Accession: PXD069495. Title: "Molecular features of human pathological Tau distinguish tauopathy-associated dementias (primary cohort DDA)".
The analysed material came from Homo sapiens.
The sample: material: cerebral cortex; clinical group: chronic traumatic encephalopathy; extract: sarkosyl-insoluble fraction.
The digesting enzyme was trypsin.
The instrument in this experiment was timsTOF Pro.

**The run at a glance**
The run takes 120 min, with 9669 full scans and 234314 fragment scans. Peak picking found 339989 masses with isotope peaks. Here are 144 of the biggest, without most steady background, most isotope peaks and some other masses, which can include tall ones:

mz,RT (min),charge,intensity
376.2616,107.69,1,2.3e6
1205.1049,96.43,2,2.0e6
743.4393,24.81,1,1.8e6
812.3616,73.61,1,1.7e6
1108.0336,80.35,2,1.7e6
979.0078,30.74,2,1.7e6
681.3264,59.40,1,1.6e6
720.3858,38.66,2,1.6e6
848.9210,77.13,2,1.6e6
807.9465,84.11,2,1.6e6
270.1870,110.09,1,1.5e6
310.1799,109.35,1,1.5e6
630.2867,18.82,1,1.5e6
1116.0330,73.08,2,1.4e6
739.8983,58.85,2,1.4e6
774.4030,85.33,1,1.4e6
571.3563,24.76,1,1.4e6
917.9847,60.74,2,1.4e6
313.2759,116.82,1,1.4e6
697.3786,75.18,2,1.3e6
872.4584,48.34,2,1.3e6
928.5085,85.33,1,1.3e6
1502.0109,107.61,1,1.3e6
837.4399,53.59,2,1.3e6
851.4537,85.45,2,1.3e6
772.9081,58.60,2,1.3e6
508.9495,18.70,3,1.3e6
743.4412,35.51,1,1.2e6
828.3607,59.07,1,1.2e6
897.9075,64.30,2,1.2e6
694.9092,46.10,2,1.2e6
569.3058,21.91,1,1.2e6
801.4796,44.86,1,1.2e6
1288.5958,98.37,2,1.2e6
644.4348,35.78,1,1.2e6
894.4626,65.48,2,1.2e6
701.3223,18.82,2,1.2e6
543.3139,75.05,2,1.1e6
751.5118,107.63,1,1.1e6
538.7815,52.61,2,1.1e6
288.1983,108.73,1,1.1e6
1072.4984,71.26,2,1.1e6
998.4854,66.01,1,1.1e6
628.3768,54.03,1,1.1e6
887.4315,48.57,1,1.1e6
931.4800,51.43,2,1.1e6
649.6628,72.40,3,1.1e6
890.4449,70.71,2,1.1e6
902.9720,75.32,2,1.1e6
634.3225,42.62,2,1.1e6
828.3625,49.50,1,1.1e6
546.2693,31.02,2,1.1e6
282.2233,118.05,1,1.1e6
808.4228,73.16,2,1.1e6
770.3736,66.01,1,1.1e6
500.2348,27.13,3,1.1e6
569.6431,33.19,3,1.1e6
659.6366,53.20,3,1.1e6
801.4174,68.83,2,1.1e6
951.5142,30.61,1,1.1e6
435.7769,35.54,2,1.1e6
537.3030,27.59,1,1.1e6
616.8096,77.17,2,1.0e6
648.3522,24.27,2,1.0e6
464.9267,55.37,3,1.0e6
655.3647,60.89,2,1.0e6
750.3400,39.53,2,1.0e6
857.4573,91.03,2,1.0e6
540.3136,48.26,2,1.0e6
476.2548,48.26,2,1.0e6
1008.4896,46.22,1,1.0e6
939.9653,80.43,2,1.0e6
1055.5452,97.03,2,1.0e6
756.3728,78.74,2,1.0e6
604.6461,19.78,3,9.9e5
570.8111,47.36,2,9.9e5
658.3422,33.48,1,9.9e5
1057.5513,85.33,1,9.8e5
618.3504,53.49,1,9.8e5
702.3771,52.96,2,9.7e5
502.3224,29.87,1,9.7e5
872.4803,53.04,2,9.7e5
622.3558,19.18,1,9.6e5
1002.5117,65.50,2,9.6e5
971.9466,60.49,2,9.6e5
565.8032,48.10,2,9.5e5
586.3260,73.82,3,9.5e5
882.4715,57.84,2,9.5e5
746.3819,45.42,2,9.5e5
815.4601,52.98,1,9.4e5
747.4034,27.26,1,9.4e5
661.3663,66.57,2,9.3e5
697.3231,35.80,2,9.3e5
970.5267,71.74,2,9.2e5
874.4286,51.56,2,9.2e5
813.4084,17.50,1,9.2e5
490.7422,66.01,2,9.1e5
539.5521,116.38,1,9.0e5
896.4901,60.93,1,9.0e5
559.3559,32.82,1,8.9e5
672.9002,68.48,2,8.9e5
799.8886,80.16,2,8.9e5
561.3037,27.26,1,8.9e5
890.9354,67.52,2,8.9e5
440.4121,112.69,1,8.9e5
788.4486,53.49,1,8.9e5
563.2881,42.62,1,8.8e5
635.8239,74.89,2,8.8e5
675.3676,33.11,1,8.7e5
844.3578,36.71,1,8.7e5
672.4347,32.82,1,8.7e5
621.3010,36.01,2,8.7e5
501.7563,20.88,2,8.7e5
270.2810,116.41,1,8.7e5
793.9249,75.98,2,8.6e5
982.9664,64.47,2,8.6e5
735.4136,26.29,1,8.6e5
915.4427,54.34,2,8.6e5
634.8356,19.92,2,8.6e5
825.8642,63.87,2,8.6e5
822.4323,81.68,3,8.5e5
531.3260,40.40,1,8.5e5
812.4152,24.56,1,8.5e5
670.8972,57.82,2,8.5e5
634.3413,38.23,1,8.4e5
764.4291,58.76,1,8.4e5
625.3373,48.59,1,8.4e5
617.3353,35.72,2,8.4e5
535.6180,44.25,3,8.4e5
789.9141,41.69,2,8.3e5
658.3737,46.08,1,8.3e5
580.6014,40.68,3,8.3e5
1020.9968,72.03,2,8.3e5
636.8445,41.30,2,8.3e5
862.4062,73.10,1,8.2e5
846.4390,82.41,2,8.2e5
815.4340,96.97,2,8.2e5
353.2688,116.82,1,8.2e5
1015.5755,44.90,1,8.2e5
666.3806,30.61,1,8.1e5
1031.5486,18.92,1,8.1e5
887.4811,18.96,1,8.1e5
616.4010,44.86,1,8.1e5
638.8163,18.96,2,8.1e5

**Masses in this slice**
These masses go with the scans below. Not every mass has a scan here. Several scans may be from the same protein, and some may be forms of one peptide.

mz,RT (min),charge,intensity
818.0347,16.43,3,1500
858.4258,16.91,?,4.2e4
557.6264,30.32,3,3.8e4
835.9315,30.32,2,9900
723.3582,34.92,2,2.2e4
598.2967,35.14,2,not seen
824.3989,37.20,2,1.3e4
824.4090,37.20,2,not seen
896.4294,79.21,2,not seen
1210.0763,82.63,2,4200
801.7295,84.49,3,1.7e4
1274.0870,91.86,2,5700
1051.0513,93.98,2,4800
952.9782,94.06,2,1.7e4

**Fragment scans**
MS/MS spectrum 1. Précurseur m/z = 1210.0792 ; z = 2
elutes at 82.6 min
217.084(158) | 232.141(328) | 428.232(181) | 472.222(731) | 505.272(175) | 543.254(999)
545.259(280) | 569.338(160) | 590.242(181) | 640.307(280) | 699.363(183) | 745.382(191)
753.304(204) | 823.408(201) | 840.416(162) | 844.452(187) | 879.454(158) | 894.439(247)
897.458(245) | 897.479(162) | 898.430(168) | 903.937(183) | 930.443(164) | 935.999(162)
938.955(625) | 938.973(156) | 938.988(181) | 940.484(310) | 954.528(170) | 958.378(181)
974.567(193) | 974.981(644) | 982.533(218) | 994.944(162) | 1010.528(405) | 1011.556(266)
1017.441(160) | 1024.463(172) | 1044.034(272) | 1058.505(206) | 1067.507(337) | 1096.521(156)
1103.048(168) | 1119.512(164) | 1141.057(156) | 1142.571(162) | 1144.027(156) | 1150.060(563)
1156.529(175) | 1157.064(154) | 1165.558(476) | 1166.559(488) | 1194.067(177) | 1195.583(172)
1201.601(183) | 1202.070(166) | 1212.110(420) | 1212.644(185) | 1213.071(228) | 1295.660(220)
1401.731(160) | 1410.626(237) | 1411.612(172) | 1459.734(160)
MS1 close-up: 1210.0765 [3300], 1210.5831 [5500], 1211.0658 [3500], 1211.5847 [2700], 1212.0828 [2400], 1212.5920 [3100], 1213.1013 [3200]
Possible sequences:
  DVAWAPSIGLP(+15.99)TSTIASC(+71.04)SQDGR, probability 25%
From: Protein SEC13 homolog (SEC13, P55735), if the peptide is right
Identified fragments: y2 +GR (232.141); y18²⁺ (938.955); y20²⁺ +WA (1067.507); y21²⁺ +A (1103.048); b4 (472.222); b5 +A (543.254); b6 +P (640.307); b8 +SI (840.416); b9 +G (897.458); b10 +L (1010.528); y18-NH3²⁺ (930.443); y20-H2O²⁺ (1058.505); a10 (982.533); int. VAWA (428.232)

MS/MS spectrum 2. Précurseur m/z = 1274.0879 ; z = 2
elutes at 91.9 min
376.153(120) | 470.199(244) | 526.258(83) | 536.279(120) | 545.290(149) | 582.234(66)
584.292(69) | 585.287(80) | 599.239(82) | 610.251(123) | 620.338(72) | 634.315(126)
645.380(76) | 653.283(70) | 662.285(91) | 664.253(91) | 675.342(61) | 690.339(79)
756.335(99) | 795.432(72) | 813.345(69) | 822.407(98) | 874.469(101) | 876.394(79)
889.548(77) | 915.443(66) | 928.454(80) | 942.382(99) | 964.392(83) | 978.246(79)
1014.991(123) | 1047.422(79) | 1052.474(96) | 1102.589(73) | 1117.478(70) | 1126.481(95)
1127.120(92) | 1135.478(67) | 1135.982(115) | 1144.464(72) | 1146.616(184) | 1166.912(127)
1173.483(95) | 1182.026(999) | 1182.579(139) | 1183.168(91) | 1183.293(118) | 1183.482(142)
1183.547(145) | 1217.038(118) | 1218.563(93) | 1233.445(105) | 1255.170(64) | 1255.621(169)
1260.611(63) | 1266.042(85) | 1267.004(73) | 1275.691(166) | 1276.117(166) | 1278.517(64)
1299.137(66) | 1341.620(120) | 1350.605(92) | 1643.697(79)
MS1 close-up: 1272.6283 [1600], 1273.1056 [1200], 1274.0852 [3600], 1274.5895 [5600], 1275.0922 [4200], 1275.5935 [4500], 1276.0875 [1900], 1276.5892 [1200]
Possible sequences:
  AIPAGC(+71.04)GDEEEEEEESILDTVLK, probability 60%
From: Complexin-2 (CPLX2, Q6PUV4), if the peptide is right
Identified fragments: y10 (1146.616); y11 +E (1275.691); y21²⁺ (1182.026); b6 (584.292); b8 +GD (756.335)

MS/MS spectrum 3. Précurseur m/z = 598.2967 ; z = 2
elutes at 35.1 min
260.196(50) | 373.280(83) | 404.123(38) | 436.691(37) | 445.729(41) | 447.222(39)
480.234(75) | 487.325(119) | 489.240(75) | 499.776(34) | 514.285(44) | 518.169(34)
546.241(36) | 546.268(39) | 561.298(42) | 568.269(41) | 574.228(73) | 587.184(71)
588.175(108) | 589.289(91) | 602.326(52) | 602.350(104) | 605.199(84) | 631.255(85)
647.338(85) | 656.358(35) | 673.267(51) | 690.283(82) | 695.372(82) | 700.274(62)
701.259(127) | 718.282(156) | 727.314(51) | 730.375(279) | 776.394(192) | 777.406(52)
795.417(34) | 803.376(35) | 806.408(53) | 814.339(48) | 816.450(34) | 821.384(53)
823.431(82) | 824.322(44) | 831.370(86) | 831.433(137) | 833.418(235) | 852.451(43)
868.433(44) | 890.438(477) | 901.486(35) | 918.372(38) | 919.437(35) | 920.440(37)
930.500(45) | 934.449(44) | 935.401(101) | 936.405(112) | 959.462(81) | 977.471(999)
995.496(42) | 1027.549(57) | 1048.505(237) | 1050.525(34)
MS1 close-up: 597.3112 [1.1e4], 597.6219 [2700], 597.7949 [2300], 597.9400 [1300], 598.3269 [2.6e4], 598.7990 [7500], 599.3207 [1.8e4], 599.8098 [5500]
Possible sequences:
  FASGGC(+71.04)DNLIK, probability 99%
From: Protein SEC13 homolog (SEC13, P55735)
Identified fragments: y2 +IK (260.196); y3 +L (373.280); y4 +N (487.325); y5 +D (602.350); y6 +C(+71.04) (776.394); y7 +G (833.418); y8 +G (890.438); y8²⁺ (445.729); y9 +S (977.471); y9²⁺ (489.240); y10 +A (1048.505); y9-H2O (959.462); y9-H2O²⁺ (480.234); b9-H2O (918.372); precursor-H2O²⁺ (589.289); int. C(+71.04)DN (404.123)

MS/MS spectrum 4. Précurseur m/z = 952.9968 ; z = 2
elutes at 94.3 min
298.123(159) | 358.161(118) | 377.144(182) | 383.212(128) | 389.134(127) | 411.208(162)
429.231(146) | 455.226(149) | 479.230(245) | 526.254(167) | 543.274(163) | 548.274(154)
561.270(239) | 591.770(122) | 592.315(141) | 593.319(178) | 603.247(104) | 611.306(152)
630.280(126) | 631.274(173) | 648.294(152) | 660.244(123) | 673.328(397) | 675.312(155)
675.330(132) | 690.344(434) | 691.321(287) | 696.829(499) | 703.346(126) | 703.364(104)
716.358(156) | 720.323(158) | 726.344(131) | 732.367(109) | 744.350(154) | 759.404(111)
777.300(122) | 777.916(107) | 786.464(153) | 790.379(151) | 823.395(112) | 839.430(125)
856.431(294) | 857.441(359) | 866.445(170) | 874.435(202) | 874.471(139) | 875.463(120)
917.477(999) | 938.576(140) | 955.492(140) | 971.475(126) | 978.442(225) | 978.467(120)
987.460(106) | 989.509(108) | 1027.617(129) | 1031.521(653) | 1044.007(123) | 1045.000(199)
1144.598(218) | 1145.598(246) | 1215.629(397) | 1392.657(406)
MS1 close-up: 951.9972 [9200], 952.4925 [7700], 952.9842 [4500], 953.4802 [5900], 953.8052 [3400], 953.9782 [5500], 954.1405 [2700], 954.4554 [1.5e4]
Possible sequences:
  SLIDNFALNPDILC(+71.04)SAK, probability 99%
From: Telomere-associated protein RIF1 (RIF1, Q5UIP0)
Identified fragments: y4 (479.230); y5 +L (592.315); y8 +PDI (917.477); y9 +N (1031.521); y10 +L (1144.598); y11 +A (1215.629); b4 (429.231); b5 +N (543.274); b6 +F (690.344); b8 +AL (874.471); b5-NH3 (526.254); b6-NH3 (673.328); b7-NH3 (744.350); b8-NH3 (857.441); b9-NH3 (971.475); int. DNF (377.144); y10 13C (1145.598)

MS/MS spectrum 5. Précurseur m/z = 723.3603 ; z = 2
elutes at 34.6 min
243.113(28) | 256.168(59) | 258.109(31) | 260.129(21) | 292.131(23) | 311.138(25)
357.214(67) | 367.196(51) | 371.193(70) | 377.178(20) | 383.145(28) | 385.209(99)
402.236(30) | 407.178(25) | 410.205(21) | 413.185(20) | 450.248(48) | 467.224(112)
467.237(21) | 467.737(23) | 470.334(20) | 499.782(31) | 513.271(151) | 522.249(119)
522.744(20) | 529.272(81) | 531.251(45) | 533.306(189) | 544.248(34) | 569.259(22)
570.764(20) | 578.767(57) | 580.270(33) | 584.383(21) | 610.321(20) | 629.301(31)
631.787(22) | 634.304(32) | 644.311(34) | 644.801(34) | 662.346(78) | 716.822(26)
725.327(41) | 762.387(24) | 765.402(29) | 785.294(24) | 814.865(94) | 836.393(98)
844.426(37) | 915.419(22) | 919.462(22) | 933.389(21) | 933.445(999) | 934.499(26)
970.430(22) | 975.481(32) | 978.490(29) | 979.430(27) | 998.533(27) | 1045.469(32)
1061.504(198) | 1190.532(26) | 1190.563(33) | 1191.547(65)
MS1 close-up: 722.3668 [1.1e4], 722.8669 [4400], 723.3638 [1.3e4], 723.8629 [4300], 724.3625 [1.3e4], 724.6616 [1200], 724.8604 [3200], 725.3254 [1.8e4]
Possible sequences:
  AALEQPC(+71.04)EGSLTR, probability 99%
From: Complexin-2 (CPLX2, Q6PUV4)
Identified fragments: y5 (533.306); y6 +E (662.346); y7 +C(+71.04) (836.393); y8 +P (933.445); y8²⁺ (467.224); y9 +Q (1061.504); y9²⁺ (531.251); y10 +E (1190.532); b3 +AAL (256.168); b4 +E (385.209); b5 +Q (513.271); b6 +P (610.321); b9 +C(+71.04)EG (970.430); y8-H2O (915.419); y9-H2O²⁺ (522.249); y9-NH3²⁺ (522.744); b4-H2O (367.196); a4 (357.214); int. EQ (258.109); int. LEQ (371.193)

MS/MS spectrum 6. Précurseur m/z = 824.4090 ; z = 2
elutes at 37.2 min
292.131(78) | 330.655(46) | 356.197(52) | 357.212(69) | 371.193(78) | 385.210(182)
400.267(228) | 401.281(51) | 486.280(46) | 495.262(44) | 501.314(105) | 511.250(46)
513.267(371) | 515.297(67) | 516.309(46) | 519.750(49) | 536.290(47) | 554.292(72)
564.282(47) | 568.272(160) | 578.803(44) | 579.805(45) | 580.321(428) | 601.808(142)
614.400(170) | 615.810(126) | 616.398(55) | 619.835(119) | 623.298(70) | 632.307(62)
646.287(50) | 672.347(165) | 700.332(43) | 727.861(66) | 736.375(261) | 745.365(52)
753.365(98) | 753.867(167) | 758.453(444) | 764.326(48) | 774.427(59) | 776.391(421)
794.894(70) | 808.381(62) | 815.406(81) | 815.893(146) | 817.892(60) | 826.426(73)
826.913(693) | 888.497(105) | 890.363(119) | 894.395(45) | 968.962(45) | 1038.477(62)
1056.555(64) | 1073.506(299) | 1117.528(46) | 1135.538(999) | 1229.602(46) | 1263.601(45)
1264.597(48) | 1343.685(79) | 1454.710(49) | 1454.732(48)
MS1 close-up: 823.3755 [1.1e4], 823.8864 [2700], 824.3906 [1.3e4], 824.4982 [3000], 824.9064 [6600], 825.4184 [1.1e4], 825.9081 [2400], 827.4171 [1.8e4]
Relative to scan 5, the neutral mass is about 202.10 Da heavier. The peaks in common include scan 5's b4 and b5. Moved by the same mass, divided by the ion's charge: scan 5's y7 to 1038.477 (y9 here), y8 to 1135.538 (y10 here), y8²⁺ to 568.272 (y10²⁺ here), y9 to 1263.601 (y11 here), y9²⁺ to 632.307 (y11²⁺ here).
Possible sequences:
  AALEQPC(+47.98)EGSLTRPK, probability 90%
From: Complexin-2 (CPLX2, Q6PUV4)
Identified fragments: y3 +RPK (400.267); y4 +T (501.314); y5 +L (614.400); y7 +GS (758.453); y9 +C(+47.98)E (1038.477); y9²⁺ (519.750); y10 +P (1135.538); y10²⁺ (568.272); y11 +Q (1263.601); y11²⁺ (632.307); y13²⁺ +LE (753.365); b4 (385.210); b5 +Q (513.267); b8 +PC(+47.98)E (890.363); y10-H2O (1117.528); y11-H2O²⁺ (623.298); b5-H2O (495.262); a4 (357.212); precursor-H2O²⁺ (815.406); precursor-NH3²⁺ (815.893); int. LEQ (371.193); y13²⁺ 13C (753.867); y11 13C (1264.597)

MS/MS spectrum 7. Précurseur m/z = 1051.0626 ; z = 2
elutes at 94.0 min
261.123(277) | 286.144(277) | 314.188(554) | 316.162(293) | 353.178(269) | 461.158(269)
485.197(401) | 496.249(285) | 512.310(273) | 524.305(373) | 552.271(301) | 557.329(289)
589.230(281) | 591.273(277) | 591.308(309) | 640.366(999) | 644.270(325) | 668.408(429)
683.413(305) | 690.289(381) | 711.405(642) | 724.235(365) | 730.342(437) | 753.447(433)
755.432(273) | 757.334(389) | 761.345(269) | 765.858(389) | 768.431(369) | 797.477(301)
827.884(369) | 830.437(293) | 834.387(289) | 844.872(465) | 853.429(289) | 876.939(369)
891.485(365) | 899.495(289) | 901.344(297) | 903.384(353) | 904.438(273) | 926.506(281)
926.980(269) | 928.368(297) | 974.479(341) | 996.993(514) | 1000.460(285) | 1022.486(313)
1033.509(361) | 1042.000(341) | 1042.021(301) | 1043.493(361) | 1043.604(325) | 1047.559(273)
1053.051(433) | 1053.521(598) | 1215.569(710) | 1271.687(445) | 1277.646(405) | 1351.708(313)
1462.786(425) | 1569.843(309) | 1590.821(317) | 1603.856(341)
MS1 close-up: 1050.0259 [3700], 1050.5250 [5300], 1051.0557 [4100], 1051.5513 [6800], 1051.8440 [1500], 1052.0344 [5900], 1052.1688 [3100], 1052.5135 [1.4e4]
Possible sequences:
  IVDAIGAIAGSSLEQTTWLR, probability 60%
From: Protein DOP1A (DOP1A, Q5JWR5), if the peptide is right
Identified fragments: y11 (1277.646); b5 (512.310); b7 +GA (640.366); b8 +I (753.447); y4-H2O (557.329)

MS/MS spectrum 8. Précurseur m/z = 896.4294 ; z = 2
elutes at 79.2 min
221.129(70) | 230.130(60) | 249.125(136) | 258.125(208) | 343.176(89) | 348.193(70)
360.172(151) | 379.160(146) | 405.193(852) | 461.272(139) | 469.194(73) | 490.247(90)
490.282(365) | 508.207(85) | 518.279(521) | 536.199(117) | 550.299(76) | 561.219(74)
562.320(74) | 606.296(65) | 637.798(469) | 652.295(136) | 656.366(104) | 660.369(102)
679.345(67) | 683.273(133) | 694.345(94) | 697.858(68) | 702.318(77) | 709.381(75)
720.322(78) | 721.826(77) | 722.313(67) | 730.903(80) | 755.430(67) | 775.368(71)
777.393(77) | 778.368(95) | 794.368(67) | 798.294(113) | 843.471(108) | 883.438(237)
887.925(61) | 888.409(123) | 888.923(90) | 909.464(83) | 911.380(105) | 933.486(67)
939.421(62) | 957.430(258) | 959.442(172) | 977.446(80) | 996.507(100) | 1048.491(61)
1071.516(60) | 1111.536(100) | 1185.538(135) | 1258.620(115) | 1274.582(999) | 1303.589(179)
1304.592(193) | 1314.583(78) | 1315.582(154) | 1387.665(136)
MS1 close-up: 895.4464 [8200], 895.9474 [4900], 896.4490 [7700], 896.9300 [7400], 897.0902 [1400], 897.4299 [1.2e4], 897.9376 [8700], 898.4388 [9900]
Possible sequences:
  WAFIPEASDDSGLEVR, probability 90%
From: Protein DOP1A (DOP1A, Q5JWR5)
Identified fragments: y6 (660.369); y9 +SDD (977.446); y10 +A (1048.491); y12 +PE (1274.582); y12²⁺ (637.798); y13 +I (1387.665); y13²⁺ (694.345); b2 +WA (258.125); b3 +F (405.193); b4 +I (518.279); y9-H2O (959.442); a2 (230.130); a4 (490.282); precursor-NH3²⁺ (887.925)
Probably co-isolated: DAGYEFDIC(+71.04)FTSVQK, charge 2, m/z 897.41; its peaks: y4 (461.272); b5 (536.199); y5 (562.320); b6 (683.273); b7 (798.294); y7 (883.438); b8 (911.380); y10 (1258.620)

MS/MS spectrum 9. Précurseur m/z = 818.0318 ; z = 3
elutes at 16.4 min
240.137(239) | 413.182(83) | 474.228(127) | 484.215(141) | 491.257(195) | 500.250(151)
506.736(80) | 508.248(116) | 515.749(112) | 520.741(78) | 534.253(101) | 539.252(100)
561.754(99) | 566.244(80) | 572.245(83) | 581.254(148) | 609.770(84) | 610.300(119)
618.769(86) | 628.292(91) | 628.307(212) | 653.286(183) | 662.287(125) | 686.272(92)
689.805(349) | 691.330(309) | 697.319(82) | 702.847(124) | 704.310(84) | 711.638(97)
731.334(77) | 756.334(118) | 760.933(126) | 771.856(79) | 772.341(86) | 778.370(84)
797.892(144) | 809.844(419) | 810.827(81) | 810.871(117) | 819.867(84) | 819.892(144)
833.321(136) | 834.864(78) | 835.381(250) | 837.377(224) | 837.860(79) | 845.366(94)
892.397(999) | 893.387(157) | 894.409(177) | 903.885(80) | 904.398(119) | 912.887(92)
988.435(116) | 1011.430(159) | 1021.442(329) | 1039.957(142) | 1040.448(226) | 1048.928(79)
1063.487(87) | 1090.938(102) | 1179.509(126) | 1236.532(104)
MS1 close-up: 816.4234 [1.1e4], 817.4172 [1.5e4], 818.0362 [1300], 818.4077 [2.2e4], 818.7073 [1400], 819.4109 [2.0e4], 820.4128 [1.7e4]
Possible sequences: no reliable match

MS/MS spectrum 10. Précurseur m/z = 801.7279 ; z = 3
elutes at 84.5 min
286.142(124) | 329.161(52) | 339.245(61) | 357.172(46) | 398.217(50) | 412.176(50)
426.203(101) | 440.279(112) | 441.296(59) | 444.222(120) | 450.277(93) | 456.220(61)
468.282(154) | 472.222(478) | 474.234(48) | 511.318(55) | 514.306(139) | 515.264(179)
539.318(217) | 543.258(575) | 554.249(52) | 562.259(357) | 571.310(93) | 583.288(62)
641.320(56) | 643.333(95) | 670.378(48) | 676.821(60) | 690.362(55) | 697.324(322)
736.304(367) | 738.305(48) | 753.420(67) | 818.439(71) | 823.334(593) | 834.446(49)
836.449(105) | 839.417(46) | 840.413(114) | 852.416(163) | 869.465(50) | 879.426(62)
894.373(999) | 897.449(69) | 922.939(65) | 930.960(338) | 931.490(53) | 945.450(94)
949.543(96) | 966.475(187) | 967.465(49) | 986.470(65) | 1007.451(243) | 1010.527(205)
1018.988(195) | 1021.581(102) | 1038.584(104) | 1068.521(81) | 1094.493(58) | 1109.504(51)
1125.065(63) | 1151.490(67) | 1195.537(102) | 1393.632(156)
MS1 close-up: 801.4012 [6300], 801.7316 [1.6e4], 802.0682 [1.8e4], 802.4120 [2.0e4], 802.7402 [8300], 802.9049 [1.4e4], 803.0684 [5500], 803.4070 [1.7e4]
Possible sequences:
  DVAWAPSIGLPTSTIASC(+71.04)SQDGR, probability 99%
From: Protein SEC13 homolog (SEC13, P55735)
Identified fragments: y5 (562.259); y6 +C(+71.04) (736.304); y7 +S (823.334); y7²⁺ (412.176); y8 +A (894.373); y9 +I (1007.451); y11 +ST (1195.537); y13 +PT (1393.632); y13²⁺ (697.324); y18²⁺ (930.960); y19²⁺ +A (966.475); b3 +DVA (286.142); b4 +W (472.222); b5 +A (543.258); b8 +PSI (840.413); b9 +G (897.449); b10 +L (1010.527); y3-H2O (329.161); b9-H2O (879.426); a4 (444.222); a5 (515.264); int. PSIGL (468.282); int. PTSTIA (571.310)

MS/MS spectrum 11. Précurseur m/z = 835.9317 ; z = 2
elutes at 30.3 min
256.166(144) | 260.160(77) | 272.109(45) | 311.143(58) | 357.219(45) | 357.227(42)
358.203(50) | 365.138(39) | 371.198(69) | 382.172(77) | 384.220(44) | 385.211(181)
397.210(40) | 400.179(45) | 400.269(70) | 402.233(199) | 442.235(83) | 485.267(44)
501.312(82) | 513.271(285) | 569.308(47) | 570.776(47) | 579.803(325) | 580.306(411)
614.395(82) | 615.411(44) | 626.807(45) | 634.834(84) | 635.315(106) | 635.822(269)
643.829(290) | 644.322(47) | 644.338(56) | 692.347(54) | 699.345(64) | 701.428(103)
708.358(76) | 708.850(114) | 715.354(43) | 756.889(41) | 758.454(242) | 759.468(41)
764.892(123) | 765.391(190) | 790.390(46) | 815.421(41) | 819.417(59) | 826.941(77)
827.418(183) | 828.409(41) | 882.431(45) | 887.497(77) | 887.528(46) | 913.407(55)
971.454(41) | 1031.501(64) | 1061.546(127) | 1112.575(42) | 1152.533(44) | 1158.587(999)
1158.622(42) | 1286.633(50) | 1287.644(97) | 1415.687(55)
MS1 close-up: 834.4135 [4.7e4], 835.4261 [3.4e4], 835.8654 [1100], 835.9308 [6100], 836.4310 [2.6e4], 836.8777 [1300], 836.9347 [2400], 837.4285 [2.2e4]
Compared with scan 6, the neutral mass is about 23.05 Da heavier. The peaks in common include that scan's b4, b5, y3, y4, y5 and y7. Shifted by that mass, divided by the ion's charge: that scan's b8 to 913.407, y9 to 1061.546, y10 to 1158.587, y10²⁺ to 579.803, y11 to 1286.633.
Possible sequences:
  AALEQPC(+71.04)EGSLTRPK, probability 99%
From: Complexin-2 (CPLX2, Q6PUV4)
Identified fragments: y3 +RPK (400.269); y4 +T (501.312); y5 +L (614.395); y6 +S (701.428); y7 +G (758.454); y8 +E (887.497); y9 +C(+71.04) (1061.546); y10 +P (1158.587); y10²⁺ (579.803); y11 +Q (1286.633); y11²⁺ (643.829); y12 +E (1415.687); y12²⁺ (708.358); y13²⁺ +L (764.892); b3 +AAL (256.166); b4 +E (385.211); b5 +Q (513.271); b8 +PC(+71.04)E (913.407); y11-H2O²⁺ (634.834); y11-NH3²⁺ (635.315); y12-H2O²⁺ (699.345); b11-H2O (1152.533); precursor-H2O²⁺ (826.941); precursor-NH3²⁺ (827.418); y10²⁺ 13C (580.306); y13²⁺ 13C (765.391)

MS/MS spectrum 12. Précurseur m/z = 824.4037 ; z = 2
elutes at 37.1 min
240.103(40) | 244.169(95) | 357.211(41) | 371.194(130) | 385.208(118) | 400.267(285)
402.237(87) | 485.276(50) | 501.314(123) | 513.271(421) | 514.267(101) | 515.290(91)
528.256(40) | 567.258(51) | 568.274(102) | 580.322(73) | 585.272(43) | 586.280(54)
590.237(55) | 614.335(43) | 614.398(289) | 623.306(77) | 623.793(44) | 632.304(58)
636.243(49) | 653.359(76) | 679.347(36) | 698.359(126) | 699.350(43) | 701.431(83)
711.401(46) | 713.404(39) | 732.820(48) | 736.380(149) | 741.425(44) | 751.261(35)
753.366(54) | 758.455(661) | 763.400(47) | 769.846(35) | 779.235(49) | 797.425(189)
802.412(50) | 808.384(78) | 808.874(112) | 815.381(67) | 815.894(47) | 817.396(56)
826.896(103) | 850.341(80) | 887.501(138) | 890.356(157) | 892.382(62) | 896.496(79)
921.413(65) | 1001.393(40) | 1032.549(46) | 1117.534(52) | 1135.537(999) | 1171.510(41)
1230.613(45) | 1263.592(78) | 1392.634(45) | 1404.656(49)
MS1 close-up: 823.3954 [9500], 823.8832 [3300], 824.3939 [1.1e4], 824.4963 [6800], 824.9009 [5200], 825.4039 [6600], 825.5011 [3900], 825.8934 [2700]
The same precursor as scan 6 and at about the same time. The peaks in common include scan 6's y4, y5, y7, y10, y10²⁺, y11, y11²⁺ and y13²⁺.
Possible sequences:
  AALEQPC(+47.98)EGSLTRPK, probability 90%
From: Complexin-2 (CPLX2, Q6PUV4)
Identified fragments: y2 +PK (244.169); y3 +R (400.267); y4 +T (501.314); y5 +L (614.398); y6 +S (701.431); y7 +G (758.455); y8 +E (887.501); y10 +PC(+47.98) (1135.537); y10²⁺ (568.274); y11 +Q (1263.592); y11²⁺ (632.304); y12 +E (1392.634); y13²⁺ +L (753.366); b4 (385.208); b5 +Q (513.271); b8 +PC(+47.98)E (890.356); b13 (1404.656); y7-NH3 (741.425); y10-H2O (1117.534); y11-H2O²⁺ (623.306); y11-NH3²⁺ (623.793); a4 (357.211); a5 (485.276); precursor-NH3²⁺ (815.894); int. LEQ (371.194)

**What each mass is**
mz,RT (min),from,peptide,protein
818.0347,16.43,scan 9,unknown,-
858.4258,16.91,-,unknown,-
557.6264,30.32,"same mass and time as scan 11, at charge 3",AALEQPC(+71.04)EGSLTRPK,CPLX2
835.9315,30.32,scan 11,AALEQPC(+71.04)EGSLTRPK,CPLX2
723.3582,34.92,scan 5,AALEQPC(+71.04)EGSLTR,CPLX2
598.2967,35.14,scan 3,FASGGC(+71.04)DNLIK,SEC13
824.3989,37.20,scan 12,AALEQPC(+47.98)EGSLTRPK,CPLX2
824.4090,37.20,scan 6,AALEQPC(+47.98)EGSLTRPK,CPLX2
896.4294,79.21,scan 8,WAFIPEASDDSGLEVR,DOP1A
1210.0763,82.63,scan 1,DVAWAPSIGLP(+15.99)TSTIASC(+71.04)SQDGR (only a guess),"SEC13, if the peptide is right"
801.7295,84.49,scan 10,DVAWAPSIGLPTSTIASC(+71.04)SQDGR,SEC13
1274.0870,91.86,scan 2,AIPAGC(+71.04)GDEEEEEEESILDTVLK (uncertain),"CPLX2, if the peptide is right"
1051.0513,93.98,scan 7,IVDAIGAIAGSSLEQTTWLR (uncertain),"DOP1A, if the peptide is right"
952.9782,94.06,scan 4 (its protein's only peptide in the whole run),SLIDNFALNPDILC(+71.04)SAK,RIF1 (rests on one peptide)

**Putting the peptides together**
- Scans 3 and 10: 2 peptides of Protein SEC13 homolog (SEC13, P55735). These scans cover residues 182-192 and 217-239 of its 322 residues. Scan 1 may belong here too.
- Scans 5, 6, 11 and 12: 2 peptides of Complexin-2 (CPLX2, Q6PUV4). These scans cover residues 84-98 of its 134 residues. Scan 2 may belong here too.